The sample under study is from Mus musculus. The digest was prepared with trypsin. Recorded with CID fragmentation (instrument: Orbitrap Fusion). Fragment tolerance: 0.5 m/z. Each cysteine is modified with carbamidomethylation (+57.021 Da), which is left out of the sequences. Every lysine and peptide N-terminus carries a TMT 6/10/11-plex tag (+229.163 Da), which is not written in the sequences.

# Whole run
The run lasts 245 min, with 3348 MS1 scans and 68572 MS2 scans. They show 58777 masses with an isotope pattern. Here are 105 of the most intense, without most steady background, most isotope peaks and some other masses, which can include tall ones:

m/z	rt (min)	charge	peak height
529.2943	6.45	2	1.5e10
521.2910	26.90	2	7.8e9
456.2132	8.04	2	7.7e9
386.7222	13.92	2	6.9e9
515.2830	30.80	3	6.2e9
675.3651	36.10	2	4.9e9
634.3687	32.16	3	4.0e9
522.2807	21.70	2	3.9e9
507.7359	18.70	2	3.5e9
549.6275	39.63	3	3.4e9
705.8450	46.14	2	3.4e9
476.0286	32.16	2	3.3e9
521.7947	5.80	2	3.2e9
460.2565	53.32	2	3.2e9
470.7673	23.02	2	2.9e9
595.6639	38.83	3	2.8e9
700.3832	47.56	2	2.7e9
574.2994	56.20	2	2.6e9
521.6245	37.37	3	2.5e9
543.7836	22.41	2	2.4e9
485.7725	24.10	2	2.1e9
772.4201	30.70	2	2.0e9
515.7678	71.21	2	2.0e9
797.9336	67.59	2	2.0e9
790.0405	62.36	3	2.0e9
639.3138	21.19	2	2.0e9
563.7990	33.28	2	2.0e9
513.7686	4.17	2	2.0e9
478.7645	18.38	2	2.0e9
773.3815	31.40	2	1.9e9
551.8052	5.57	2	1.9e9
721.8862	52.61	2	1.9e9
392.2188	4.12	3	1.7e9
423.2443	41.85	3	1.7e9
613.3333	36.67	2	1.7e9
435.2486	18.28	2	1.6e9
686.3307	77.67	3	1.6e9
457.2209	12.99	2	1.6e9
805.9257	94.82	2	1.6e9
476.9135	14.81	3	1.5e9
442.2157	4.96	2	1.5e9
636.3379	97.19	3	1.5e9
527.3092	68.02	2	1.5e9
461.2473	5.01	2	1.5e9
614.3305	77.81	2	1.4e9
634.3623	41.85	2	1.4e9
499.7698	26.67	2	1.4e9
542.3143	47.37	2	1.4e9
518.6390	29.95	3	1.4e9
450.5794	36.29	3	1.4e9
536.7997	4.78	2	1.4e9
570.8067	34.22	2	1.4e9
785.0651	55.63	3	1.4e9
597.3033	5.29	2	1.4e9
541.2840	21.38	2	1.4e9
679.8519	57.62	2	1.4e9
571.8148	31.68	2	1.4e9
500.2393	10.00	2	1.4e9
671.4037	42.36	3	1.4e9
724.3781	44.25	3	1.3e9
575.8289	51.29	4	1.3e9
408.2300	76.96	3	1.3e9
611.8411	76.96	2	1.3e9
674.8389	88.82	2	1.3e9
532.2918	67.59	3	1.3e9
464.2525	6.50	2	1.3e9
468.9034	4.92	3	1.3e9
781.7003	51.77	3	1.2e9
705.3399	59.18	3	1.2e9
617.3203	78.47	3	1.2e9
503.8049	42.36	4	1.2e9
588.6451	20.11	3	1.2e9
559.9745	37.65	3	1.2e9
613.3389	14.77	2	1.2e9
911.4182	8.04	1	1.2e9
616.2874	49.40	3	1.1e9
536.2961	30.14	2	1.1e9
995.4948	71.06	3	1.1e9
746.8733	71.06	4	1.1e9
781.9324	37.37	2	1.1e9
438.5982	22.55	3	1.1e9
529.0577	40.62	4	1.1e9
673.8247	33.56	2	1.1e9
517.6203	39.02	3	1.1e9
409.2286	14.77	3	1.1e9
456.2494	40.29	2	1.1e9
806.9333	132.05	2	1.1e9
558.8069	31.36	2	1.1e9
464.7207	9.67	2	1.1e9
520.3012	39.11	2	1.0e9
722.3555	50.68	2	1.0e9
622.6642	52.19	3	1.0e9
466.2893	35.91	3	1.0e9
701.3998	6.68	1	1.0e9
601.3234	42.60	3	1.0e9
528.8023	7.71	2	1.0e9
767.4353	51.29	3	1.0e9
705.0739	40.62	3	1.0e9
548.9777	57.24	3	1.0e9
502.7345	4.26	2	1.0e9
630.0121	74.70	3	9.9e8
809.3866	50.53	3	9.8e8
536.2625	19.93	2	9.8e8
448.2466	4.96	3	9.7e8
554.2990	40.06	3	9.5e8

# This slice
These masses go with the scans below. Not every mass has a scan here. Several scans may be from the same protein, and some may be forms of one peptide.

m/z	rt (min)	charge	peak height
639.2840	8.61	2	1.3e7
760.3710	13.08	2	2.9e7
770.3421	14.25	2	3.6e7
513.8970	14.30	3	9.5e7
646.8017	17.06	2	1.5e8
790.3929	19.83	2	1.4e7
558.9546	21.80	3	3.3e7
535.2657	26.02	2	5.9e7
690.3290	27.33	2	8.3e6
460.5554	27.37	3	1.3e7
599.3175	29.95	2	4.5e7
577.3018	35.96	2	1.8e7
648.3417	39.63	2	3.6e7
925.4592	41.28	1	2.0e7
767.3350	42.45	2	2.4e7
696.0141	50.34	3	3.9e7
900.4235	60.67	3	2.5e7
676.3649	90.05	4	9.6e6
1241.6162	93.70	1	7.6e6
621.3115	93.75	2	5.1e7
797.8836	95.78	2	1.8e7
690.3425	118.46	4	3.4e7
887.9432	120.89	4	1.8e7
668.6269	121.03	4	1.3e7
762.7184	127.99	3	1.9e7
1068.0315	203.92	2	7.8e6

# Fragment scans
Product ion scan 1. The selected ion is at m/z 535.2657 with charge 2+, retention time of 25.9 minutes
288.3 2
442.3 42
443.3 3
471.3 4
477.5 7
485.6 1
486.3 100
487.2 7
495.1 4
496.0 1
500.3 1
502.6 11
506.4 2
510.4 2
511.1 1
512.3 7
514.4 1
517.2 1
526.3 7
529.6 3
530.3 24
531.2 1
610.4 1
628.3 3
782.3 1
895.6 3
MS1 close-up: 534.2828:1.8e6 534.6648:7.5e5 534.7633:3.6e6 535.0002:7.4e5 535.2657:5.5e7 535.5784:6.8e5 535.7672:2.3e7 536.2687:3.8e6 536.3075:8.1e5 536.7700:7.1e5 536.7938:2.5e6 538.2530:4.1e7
What it could be: {"S(ph)GSSPGLR": "low", "SGSS(ph)PGLR": "very low", "SGS(ph)SPGLR": "very low"}
Protein: Serine/arginine repetitive matrix protein 2 (Srrm2, Q8BTI8)
Peaks accounted for (first sequence): 486.3 -> precursor-H3PO4++ | 442.3 -> y4 | 530.3 -> b4-H3PO4 | 512.3 -> y5-NH3 | 526.3 -> precursor-H2O++ | 443.3 -> b3-H3PO4 | 529.6 -> y5 | 895.6 -> b7 | 628.3 -> b4 | 531.2 -> b4-H3PO4 13C

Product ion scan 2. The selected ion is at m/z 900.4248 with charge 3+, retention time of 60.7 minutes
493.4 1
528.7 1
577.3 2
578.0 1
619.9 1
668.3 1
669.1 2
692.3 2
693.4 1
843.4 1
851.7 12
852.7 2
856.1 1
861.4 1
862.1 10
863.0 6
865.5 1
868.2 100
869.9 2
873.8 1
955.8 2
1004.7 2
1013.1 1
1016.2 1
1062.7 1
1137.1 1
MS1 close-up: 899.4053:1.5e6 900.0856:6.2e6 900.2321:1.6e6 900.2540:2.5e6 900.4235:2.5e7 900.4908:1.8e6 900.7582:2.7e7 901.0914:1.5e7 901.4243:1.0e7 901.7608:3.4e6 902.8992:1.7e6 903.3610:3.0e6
What it could be: {"TARPNSEAPLSGS(ph)EDADDSNK": "low", "TARPNSEAPLS(ph)GSEDADDSNK": "low"}
Protein: Eukaryotic translation initiation factor 5B (Eif5b, Q05D44)
Peaks accounted for (first sequence): 868.2 -> precursor-H3PO4+++ | 862.1 -> b15-H3PO4++

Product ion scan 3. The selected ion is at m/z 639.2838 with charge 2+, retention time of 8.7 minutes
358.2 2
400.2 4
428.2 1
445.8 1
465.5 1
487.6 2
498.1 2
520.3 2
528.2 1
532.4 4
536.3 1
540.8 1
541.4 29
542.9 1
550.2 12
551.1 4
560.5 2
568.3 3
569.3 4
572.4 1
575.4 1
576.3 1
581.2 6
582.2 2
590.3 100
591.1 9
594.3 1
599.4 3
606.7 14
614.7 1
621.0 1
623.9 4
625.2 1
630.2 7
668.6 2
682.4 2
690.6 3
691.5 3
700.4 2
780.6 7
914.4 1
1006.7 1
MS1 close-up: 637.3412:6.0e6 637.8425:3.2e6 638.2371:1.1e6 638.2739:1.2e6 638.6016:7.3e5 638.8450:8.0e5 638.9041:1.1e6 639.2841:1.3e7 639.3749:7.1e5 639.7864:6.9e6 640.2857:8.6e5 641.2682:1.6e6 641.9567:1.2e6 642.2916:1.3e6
What it could be: {"TS(ph)PGQRS(ph)R": "moderate", "T(ph)SPGQRS(ph)R": "very low", "T(ph)S(ph)PGQRSR": "very low"}
Protein: Serine/arginine repetitive matrix protein 2 (Srrm2, Q8BTI8)
Peaks accounted for (first sequence): 590.3 -> precursor-H3PO4++ | 630.2 -> precursor-H2O++

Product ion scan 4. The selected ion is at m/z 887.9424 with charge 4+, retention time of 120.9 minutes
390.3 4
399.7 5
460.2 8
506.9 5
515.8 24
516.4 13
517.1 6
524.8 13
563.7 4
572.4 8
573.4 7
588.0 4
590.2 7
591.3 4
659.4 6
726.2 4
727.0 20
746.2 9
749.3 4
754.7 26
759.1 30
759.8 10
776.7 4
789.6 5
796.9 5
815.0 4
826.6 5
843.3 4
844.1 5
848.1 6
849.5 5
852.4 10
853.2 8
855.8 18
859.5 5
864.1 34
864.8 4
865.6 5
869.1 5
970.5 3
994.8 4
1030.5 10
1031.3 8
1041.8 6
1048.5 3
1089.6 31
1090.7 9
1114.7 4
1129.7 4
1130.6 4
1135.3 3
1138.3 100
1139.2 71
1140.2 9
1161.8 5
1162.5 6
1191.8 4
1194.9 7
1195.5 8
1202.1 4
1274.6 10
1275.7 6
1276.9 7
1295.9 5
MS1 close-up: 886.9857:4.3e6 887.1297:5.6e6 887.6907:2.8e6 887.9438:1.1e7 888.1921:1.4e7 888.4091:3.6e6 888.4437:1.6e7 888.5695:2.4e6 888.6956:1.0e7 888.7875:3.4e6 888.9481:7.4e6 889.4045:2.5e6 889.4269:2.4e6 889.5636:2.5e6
What it could be: {"MVQASSQSLLPPAQDRPRS(ph)PVPSAFSDQSR": "low", "MVQASSQSLLPPAQDRPRSPVPSAFS(ph)DQSR": "very low", "MVQASSQSLLPPAQDRPRSPVPS(ph)AFSDQSR": "very low", "MVQASSQSLLPPAQDRPRSPVPSAFSDQS(ph)R": "very low"}
Protein: Serine/arginine repetitive matrix protein 2 (Srrm2, Q8BTI8)
Peaks accounted for (first sequence): 1138.3 -> y20++ | 1089.6 -> y19++ | 759.1 -> y20+++ | 754.7 -> b19-H3PO4+++ | 727.0 -> y19+++ | 524.8 -> b8++ | 1030.5 -> b8-H2O or y28+++ | 1274.6 -> b10 | 852.4 -> b22-H3PO4+++ or b21+++ | 746.2 -> b5 | 460.2 -> b2 | 659.4 -> b4 | 1275.7 -> b10 13C | 1202.1 -> y22-H3PO4++ | 1048.5 -> b8

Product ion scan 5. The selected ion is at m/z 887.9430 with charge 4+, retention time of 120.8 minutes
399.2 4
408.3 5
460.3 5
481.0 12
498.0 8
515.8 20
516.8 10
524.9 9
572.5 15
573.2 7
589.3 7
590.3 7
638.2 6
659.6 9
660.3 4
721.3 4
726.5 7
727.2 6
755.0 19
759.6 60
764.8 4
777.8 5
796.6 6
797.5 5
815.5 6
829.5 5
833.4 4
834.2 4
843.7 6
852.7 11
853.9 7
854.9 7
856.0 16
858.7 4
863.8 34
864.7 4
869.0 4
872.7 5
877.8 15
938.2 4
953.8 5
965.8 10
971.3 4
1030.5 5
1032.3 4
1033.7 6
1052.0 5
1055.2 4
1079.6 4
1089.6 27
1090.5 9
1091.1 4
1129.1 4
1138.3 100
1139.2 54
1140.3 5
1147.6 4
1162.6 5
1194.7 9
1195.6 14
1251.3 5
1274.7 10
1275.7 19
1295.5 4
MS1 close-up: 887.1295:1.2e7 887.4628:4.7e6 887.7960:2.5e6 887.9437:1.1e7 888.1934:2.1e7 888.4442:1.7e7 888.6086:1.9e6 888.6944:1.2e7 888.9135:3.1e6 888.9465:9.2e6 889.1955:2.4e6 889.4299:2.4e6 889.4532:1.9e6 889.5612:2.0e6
What it could be: {"MVQASSQSLLPPAQDRPRSPVPSAFS(ph)DQSR": "very low", "MVQASSQSLLPPAQDRPRS(ph)PVPSAFSDQSR": "very low", "MVQASSQSLLPPAQDRPRSPVPSAFSDQS(ph)R": "very low", "MVQASSQSLLPPAQDRPRSPVPS(ph)AFSDQSR": "very low"}
Protein: Serine/arginine repetitive matrix protein 2 (Srrm2, Q8BTI8)
Peaks accounted for (first sequence): 1138.3 -> y20++ | 863.8 -> precursor-H3PO4++++ | 1089.6 -> y19++ | 1274.7 -> b10 | 524.9 -> b8++ | 1194.7 -> y21++ | 659.6 -> b4 | 815.5 -> b6-H2O | 1251.3 -> y22++ | 460.3 -> b2 | 833.4 -> b6 | 721.3 -> y6-H3PO4

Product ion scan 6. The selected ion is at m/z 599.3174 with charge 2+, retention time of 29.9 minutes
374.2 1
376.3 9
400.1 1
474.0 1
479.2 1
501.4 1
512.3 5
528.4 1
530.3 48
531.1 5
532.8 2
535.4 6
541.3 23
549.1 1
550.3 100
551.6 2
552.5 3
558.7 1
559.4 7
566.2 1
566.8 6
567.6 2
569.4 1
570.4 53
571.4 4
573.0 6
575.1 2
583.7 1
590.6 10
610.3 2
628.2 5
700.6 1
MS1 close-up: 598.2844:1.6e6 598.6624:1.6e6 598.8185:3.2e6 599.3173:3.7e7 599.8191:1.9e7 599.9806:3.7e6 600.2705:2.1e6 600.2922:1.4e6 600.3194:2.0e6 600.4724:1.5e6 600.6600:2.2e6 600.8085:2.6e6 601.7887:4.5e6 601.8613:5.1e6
What it could be: {"SGS(ph)SPPK": "low", "SGSS(ph)PPK": "very low", "S(ph)GSSPPK": "very low"}
Protein: Serine/arginine repetitive matrix protein 2 (Srrm2, Q8BTI8)
Peaks accounted for (first sequence): 550.3 -> precursor-H3PO4++ | 570.4 -> y3 | 530.3 -> b4-H3PO4 | 541.3 -> b3 | 590.6 -> precursor-H2O++ | 376.3 -> y1 | 531.1 -> b4-H3PO4 13C | 628.2 -> b4 | 571.4 -> y3 13C | 552.5 -> y3-H2O | 610.3 -> b4-H2O

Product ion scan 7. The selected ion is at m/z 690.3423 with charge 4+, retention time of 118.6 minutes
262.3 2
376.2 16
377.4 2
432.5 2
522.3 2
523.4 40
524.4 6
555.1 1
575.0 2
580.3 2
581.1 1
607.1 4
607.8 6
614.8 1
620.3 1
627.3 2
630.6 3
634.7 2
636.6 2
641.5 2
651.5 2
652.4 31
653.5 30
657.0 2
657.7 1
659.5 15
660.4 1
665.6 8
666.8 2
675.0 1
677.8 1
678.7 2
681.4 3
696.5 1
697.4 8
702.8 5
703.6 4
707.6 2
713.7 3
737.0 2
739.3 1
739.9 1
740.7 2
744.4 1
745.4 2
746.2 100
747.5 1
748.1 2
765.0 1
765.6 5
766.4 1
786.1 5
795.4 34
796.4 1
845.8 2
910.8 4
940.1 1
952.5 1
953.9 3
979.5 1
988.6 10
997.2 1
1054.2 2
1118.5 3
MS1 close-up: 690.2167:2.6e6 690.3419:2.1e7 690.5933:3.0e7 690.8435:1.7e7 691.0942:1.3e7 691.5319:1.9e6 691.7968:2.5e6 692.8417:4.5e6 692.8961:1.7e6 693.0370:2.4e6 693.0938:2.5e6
What it could be: {"ELSHS(ph)PPRENSFESSLEFK": "low", "ELSHSPPRENS(ph)FESSLEFK": "low", "ELSHSPPRENSFES(ph)SLEFK": "very low"}
Protein: Serine/arginine repetitive matrix protein 2 (Srrm2, Q8BTI8)
Peaks accounted for (first sequence): 746.2 -> b17+++ | 523.4 -> y2 | 795.4 -> b18+++ | 652.4 -> y3 | 376.2 -> y1 | 659.5 -> b15-H2O+++ | 988.6 -> b15-H2O++ | 524.4 -> y2 13C | 953.9 -> b14++ | 1118.5 -> b17++ | 1054.2 -> b16++ | 262.3 -> y2++

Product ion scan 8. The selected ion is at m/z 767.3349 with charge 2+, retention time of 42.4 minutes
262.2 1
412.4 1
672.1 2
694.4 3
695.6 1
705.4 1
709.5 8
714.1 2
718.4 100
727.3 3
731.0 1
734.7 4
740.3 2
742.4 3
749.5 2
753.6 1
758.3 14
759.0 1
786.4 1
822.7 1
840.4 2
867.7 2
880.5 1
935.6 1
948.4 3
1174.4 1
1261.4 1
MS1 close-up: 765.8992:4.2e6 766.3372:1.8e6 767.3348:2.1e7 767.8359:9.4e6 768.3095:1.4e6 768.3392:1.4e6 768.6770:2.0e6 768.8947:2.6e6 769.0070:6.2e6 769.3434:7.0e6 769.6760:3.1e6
What it could be: {"SLGS(ph)GESESESR": "low", "S(ph)LGSGESESESR": "very low"}
Protein: Regulator of G-protein signaling 14 (Rgs14, P97492), if the peptide is right
Peaks accounted for (first sequence): 718.4 -> precursor-H3PO4++ | 758.3 -> precursor-H2O++ | 742.4 -> b6-H3PO4 | 694.4 -> y6 | 840.4 -> b6 | 262.2 -> y2

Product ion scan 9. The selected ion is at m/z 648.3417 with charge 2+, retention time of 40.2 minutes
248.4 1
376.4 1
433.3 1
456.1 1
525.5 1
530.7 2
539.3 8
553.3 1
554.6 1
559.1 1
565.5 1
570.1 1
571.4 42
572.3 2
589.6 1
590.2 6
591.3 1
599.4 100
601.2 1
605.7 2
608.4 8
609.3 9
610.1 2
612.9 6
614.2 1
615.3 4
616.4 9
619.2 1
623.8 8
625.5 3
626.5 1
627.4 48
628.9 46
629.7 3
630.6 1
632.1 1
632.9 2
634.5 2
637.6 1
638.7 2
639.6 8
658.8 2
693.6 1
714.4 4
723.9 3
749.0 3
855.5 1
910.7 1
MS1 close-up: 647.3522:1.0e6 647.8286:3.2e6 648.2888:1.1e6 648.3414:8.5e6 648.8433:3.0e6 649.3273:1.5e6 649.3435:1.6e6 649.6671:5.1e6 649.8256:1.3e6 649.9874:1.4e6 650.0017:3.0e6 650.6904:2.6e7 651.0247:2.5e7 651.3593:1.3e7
What it could be: {"S(ph)GAGSPPGK": "low", "SGAGS(ph)PPGK": "low"}
Protein: Serine/arginine repetitive matrix protein 2 (Srrm2, Q8BTI8)
Peaks accounted for (first sequence): 599.4 -> precursor-H3PO4++ | 627.4 -> y4 | 571.4 -> b5-H3PO4 | 639.6 -> precursor-H2O++ | 714.4 -> y5 | 572.3 -> b5-H3PO4 13C

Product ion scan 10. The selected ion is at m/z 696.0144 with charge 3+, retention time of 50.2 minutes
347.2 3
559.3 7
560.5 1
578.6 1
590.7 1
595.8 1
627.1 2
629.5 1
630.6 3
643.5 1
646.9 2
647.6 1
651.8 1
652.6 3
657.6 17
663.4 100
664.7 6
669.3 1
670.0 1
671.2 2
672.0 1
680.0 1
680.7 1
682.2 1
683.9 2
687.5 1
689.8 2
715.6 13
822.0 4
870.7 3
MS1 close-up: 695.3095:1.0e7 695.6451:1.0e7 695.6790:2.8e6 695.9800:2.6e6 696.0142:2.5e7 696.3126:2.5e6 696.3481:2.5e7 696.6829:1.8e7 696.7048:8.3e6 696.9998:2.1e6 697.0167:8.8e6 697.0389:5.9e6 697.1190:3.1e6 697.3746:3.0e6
What it could be: {"PLREPGSSHLGS(ph)PDTAR": "low"}
Protein: Regulator of G-protein signaling 14 (Rgs14, P97492), if the peptide is right
Peaks accounted for: 663.4 -> precursor-H3PO4+++ | 715.6 -> b12-H3PO4++ | 559.3 -> y5 | 347.2 -> y3 | 652.6 -> b10++ | 870.7 -> b14++

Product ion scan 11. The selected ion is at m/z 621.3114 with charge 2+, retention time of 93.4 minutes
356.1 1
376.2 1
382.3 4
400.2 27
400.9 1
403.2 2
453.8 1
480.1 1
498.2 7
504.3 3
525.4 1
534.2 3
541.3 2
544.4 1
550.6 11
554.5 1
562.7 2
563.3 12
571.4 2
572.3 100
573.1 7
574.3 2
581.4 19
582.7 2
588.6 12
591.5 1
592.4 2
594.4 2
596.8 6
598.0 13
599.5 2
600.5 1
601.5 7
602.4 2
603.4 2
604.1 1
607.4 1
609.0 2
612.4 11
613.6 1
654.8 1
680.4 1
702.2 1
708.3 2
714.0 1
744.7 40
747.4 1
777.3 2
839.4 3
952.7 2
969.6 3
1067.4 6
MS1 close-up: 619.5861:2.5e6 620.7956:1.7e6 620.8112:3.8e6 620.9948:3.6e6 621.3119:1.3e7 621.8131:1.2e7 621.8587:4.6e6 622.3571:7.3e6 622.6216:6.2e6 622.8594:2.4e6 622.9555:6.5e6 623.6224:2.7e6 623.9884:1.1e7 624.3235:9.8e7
What it could be: {"TS(ph)PLMLDR": "high", "T(ph)SPLMLDR": "very low"}
Protein: Serine/arginine repetitive matrix protein 2 (Srrm2, Q8BTI8)
Peaks accounted for (first sequence): 572.3 -> precursor-H3PO4++ | 744.7 -> y6 | 400.2 -> b2-H3PO4 | 612.4 -> precursor-H2O++ | 498.2 -> b2 | 1067.4 -> b7 | 534.2 -> y4 | 969.6 -> b7-H3PO4 | 839.4 -> b5 | 403.2 -> y3

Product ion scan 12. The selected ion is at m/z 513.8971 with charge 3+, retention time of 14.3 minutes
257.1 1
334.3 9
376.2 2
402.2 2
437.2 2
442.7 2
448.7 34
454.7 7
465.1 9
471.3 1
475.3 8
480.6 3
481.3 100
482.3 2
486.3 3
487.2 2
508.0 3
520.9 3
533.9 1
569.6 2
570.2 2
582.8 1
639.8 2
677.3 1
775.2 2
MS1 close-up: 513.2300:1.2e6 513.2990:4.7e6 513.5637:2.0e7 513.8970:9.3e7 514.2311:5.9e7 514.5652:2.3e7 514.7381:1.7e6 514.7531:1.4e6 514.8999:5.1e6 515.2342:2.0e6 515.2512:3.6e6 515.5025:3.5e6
What it could be: {"GDS(ph)HS(ph)PGHK": "very high"}
Protein: Serine/arginine repetitive matrix protein 2 (Srrm2, Q8BTI8)
Peaks accounted for: 481.3 -> precursor-H3PO4+++ | 465.1 -> b7-H3PO4++ | 334.3 -> y4++ | 508.0 -> precursor-H2O+++ | 520.9 -> y7-H3PO4++ | 402.2 -> b2 | 775.2 -> b5-H3PO4

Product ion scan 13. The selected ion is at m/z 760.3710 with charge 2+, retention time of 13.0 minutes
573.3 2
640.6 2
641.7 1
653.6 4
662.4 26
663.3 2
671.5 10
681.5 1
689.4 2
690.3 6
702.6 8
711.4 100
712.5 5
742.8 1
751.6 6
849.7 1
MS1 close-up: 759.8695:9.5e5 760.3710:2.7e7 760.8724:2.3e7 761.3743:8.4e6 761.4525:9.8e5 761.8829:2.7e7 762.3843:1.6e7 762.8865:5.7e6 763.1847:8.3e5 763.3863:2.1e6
What it could be: {"GRS(ph)RT(ph)PLTSR": "very low", "GRSRT(ph)PLTS(ph)R": "very low", "GRS(ph)RTPLTS(ph)R": "very low", "GRSRT(ph)PLT(ph)SR": "very low"}
Protein: Serine/arginine repetitive matrix protein 2 (Srrm2, Q8BTI8), if the peptide is right
Peaks accounted for (first sequence): 711.4 -> precursor-H3PO4++ | 751.6 -> precursor-H2O++

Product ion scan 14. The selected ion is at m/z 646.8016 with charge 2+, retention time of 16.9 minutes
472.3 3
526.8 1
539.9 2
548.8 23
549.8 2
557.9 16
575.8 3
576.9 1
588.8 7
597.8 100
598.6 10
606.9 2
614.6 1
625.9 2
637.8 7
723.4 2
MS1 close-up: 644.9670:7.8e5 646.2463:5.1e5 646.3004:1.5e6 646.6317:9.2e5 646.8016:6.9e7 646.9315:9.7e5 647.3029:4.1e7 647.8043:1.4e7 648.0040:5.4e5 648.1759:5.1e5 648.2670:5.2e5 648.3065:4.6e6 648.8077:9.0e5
What it could be: {"S(ph)RTS(ph)PVTR": "very low", "SRT(ph)S(ph)PVTR": "very low"}
Protein: Serine/arginine repetitive matrix protein 2 (Srrm2, Q8BTI8), if the peptide is right
Peaks accounted for (first sequence): 597.8 -> precursor-H3PO4++ | 637.8 -> precursor-H2O++ | 472.3 -> y4

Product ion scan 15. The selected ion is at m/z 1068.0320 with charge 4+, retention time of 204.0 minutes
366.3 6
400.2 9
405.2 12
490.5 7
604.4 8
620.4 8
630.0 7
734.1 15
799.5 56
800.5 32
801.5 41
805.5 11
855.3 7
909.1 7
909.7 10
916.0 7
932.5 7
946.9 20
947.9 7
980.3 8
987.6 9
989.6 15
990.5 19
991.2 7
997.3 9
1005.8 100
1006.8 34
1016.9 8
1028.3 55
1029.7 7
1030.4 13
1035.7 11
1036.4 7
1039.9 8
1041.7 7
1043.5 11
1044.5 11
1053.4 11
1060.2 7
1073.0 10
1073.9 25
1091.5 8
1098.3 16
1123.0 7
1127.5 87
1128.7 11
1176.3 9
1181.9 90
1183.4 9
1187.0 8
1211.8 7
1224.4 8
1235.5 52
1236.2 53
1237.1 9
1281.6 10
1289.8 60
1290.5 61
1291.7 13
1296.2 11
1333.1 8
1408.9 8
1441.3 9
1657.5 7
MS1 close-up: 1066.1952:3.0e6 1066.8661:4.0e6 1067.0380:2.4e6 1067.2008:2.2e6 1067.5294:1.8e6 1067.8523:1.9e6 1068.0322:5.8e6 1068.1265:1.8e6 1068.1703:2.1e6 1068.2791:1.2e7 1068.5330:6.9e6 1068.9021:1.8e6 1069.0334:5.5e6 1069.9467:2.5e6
What it could be: unknown

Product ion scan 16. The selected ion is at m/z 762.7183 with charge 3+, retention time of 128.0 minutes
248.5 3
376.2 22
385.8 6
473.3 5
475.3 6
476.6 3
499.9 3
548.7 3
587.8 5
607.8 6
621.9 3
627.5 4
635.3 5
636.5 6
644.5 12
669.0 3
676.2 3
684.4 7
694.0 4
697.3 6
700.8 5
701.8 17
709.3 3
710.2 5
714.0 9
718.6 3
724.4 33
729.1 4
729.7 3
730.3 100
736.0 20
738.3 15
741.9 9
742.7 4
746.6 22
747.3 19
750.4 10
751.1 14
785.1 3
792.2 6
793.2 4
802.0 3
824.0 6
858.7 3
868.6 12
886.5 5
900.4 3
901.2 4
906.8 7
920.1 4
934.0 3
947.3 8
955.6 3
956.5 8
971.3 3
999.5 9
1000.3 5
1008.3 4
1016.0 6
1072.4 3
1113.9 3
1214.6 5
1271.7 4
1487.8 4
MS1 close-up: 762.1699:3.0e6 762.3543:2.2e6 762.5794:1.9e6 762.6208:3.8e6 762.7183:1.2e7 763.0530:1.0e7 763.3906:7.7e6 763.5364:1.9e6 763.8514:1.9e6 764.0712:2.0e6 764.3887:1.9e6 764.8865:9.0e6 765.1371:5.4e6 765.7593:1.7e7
What it could be: {"NSGPVSEVNTGFS(ph)PEVK": "very high"}
Protein: Serine/arginine repetitive matrix protein 2 (Srrm2, Q8BTI8)
Peaks accounted for: 730.3 -> precursor-H3PO4+++ | 376.2 -> y1 | 868.6 -> y5 | 644.5 -> y9++ | 999.5 -> b8 | 947.3 -> b16-H2O++ or b16-NH3++ | 475.3 -> y2 | 385.8 -> y5-H3PO4++ | 636.5 -> b11++ | 607.8 -> b10++ | 1214.6 -> b10 | 635.3 -> y9-H2O++ | 1271.7 -> b11 | 1487.8 -> b13-H3PO4 | 694.0 -> y10++ | 709.3 -> y11-H3PO4++ | 900.4 -> b7 | 802.0 -> y12++ | 1072.4 -> y7

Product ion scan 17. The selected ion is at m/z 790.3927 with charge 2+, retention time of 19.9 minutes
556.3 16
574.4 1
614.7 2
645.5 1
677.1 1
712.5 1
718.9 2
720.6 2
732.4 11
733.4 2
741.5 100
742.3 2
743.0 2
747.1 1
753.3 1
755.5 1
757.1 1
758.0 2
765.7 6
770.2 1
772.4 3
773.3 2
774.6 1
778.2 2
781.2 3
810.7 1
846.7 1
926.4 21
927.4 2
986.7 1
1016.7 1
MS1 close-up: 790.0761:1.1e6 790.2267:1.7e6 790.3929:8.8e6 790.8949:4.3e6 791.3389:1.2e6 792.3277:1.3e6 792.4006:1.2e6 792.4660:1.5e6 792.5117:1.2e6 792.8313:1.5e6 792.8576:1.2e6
What it could be: {"SRT(ph)PPSAPSQSR": "moderate", "S(ph)RTPPSAPSQSR": "very low"}
Protein: Serine/arginine repetitive matrix protein 2 (Srrm2, Q8BTI8)
Peaks accounted for (first sequence): 741.5 -> precursor-H3PO4++ | 926.4 -> y9 | 556.3 -> b3-H3PO4 or y5-H2O | 732.4 -> y7 | 927.4 -> y9 13C

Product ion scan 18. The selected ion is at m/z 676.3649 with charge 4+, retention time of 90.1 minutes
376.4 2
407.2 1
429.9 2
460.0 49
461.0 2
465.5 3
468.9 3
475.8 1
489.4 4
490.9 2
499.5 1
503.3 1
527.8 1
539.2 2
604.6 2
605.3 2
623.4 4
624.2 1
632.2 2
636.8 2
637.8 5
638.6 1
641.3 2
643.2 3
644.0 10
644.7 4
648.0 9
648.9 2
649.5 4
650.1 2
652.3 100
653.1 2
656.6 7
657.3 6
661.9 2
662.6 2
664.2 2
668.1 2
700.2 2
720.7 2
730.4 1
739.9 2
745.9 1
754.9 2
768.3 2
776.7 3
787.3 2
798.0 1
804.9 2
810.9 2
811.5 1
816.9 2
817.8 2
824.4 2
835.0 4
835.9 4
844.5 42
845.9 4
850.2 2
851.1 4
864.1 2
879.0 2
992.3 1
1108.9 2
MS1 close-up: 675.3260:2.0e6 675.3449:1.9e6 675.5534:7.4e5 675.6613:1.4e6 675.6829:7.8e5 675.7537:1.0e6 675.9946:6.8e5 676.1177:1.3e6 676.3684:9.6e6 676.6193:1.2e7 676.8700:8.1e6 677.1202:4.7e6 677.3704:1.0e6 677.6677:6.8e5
What it could be: {"DKFS(ph)PTQDRPESSTVLK": "very low", "DKFSPTQDRPES(ph)STVLK": "very low", "DKFSPTQDRPESS(ph)TVLK": "very low", "DKFSPTQDRPESST(ph)VLK": "very low"}
Protein: Serine/arginine repetitive matrix protein 2 (Srrm2, Q8BTI8), if the peptide is right
Peaks accounted for (first sequence): 652.3 -> precursor-H3PO4++++ | 460.0 -> b4-H3PO4++ | 489.4 -> y2 | 776.7 -> y5 | 376.4 -> y1

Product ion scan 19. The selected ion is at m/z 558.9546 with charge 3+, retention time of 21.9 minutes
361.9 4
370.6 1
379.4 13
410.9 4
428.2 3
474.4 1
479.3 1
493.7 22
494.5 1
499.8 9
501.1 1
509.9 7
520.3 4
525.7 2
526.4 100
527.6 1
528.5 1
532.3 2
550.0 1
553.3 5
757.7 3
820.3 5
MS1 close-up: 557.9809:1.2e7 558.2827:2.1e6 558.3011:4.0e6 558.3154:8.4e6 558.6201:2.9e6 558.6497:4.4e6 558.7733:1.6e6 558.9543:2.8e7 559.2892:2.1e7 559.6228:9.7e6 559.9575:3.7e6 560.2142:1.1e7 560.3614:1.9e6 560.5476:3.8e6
What it could be: {"SKT(ph)PPRQS(ph)R": "low", "S(ph)KTPPRQS(ph)R": "very low"}
Protein: Serine/arginine repetitive matrix protein 2 (Srrm2, Q8BTI8), if the peptide is right
Peaks accounted for (first sequence): 526.4 -> precursor-H3PO4+++ | 379.4 -> b3-H3PO4++ | 820.3 -> y6 | 410.9 -> y6++ | 361.9 -> y6-H3PO4++ | 757.7 -> b3-H3PO4

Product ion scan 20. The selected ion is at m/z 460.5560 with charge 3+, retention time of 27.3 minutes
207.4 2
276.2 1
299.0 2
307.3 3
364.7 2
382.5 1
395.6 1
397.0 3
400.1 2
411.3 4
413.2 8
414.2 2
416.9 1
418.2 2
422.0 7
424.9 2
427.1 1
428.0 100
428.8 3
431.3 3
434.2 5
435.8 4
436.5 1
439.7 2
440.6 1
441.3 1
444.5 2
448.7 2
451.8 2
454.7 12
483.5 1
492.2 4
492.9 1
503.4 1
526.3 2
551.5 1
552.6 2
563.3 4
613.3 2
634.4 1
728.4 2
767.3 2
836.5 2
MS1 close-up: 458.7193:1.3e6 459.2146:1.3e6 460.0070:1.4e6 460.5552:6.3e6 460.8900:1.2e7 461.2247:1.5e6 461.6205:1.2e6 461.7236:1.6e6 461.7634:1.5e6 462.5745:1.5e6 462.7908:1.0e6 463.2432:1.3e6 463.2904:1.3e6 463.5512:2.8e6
What it could be: {"S(ph)PSADSIHTR": "very high"}
Protein: Phosphatidylinositide phosphatase SAC2 (Inpp5f, Q8CDA1)
Peaks accounted for: 428.0 -> precursor-H3PO4+++ | 454.7 -> precursor-H2O+++ | 413.2 -> y3 | 563.3 -> b3-H2O | 492.2 -> y9++ | 307.3 -> y5++ | 397.0 -> b1 | 767.3 -> b5 | 613.3 -> y5 | 414.2 -> y3 13C

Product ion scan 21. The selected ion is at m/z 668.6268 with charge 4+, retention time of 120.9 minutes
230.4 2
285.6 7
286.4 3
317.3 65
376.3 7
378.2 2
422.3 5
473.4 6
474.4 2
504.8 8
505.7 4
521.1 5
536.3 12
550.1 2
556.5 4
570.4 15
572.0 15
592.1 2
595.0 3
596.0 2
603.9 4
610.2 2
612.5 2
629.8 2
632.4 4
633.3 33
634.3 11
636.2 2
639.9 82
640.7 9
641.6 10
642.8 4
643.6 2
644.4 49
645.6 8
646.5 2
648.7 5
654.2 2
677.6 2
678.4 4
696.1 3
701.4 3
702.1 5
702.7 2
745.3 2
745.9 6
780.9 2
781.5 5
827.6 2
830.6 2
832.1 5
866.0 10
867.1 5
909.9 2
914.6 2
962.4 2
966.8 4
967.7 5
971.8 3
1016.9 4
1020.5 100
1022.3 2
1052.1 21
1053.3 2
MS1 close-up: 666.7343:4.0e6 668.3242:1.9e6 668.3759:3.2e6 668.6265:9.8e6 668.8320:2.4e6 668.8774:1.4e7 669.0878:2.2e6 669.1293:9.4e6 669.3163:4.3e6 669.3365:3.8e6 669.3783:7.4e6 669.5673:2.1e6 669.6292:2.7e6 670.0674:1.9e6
What it could be: {"PGPGIKPGEVVATS(ph)PLPCK": "high"}
Protein: Inositol-3-phosphate synthase 1 (Isyna1, Q9JHU9)
Peaks accounted for: 1020.5 -> b16++ | 317.3 -> y3++ | 644.4 -> precursor-H3PO4++++ | 633.3 -> y3 | 536.3 -> y2 | 634.3 -> y3 13C | 641.6 -> y9++ | 866.0 -> b14-H3PO4++ | 376.3 -> y1 | 696.1 -> b10++

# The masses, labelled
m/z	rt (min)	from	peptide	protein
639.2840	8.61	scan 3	TS(ph)PGQRS(ph)R (site uncertain)	Srrm2
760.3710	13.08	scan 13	GRS(ph)RT(ph)PLTSR (only a guess)	Srrm2, if the peptide is right
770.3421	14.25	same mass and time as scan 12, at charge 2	GDS(ph)HS(ph)PGHK	Srrm2
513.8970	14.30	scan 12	GDS(ph)HS(ph)PGHK	Srrm2
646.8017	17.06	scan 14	S(ph)RTS(ph)PVTR (only a guess)	Srrm2, if the peptide is right
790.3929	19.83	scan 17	SRT(ph)PPSAPSQSR (site uncertain)	Srrm2
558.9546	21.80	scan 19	SKT(ph)PPRQS(ph)R (only a guess)	Srrm2, if the peptide is right
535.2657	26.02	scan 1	S(ph)GSSPGLR (site uncertain)	Srrm2
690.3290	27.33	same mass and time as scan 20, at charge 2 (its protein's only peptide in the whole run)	S(ph)PSADSIHTR	Inpp5f (rests on one peptide)
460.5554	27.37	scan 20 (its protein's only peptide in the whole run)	S(ph)PSADSIHTR	Inpp5f (rests on one peptide)
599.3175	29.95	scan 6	SGS(ph)SPPK (site uncertain)	Srrm2
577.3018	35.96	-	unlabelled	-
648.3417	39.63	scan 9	S(ph)GAGSPPGK (site uncertain)	Srrm2
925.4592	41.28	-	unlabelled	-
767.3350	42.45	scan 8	SLGS(ph)GESESESR (only a guess)	Rgs14, if the peptide is right
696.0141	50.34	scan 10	PLREPGSSHLGS(ph)PDTAR (uncertain)	Rgs14, if the peptide is right
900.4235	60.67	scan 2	TARPNSEAPLSGS(ph)EDADDSNK (site uncertain)	Eif5b
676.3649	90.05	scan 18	DKFS(ph)PTQDRPESSTVLK (only a guess)	Srrm2, if the peptide is right
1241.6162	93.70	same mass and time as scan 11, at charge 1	TS(ph)PLMLDR (site uncertain)	Srrm2
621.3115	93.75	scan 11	TS(ph)PLMLDR (site uncertain)	Srrm2
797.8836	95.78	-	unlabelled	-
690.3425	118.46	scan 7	ELSHS(ph)PPRENSFESSLEFK (site uncertain)	Srrm2
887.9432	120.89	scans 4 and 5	MVQASSQSLLPPAQDRPRS(ph)PVPSAFSDQSR (site uncertain)	Srrm2
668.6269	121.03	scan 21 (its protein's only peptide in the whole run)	PGPGIKPGEVVATS(ph)PLPCK	Isyna1 (rests on one peptide)
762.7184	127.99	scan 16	NSGPVSEVNTGFS(ph)PEVK	Srrm2
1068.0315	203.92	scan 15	unlabelled	-

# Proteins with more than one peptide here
- Scans 1, 3, 4, 5, 6, 7, 9, 11, 12, 16 and 17: 10 peptides of Serine/arginine repetitive matrix protein 2 (Srrm2, Q8BTI8). These scans cover residues 794-800, 1175-1183, 1274-1309, 1397-1404, 1487-1494, 2350-2357, 2360-2371, 2386-2415 and 2677-2685 of its 2703 residues. Scans 13, 14, 18 and 19 may belong here too.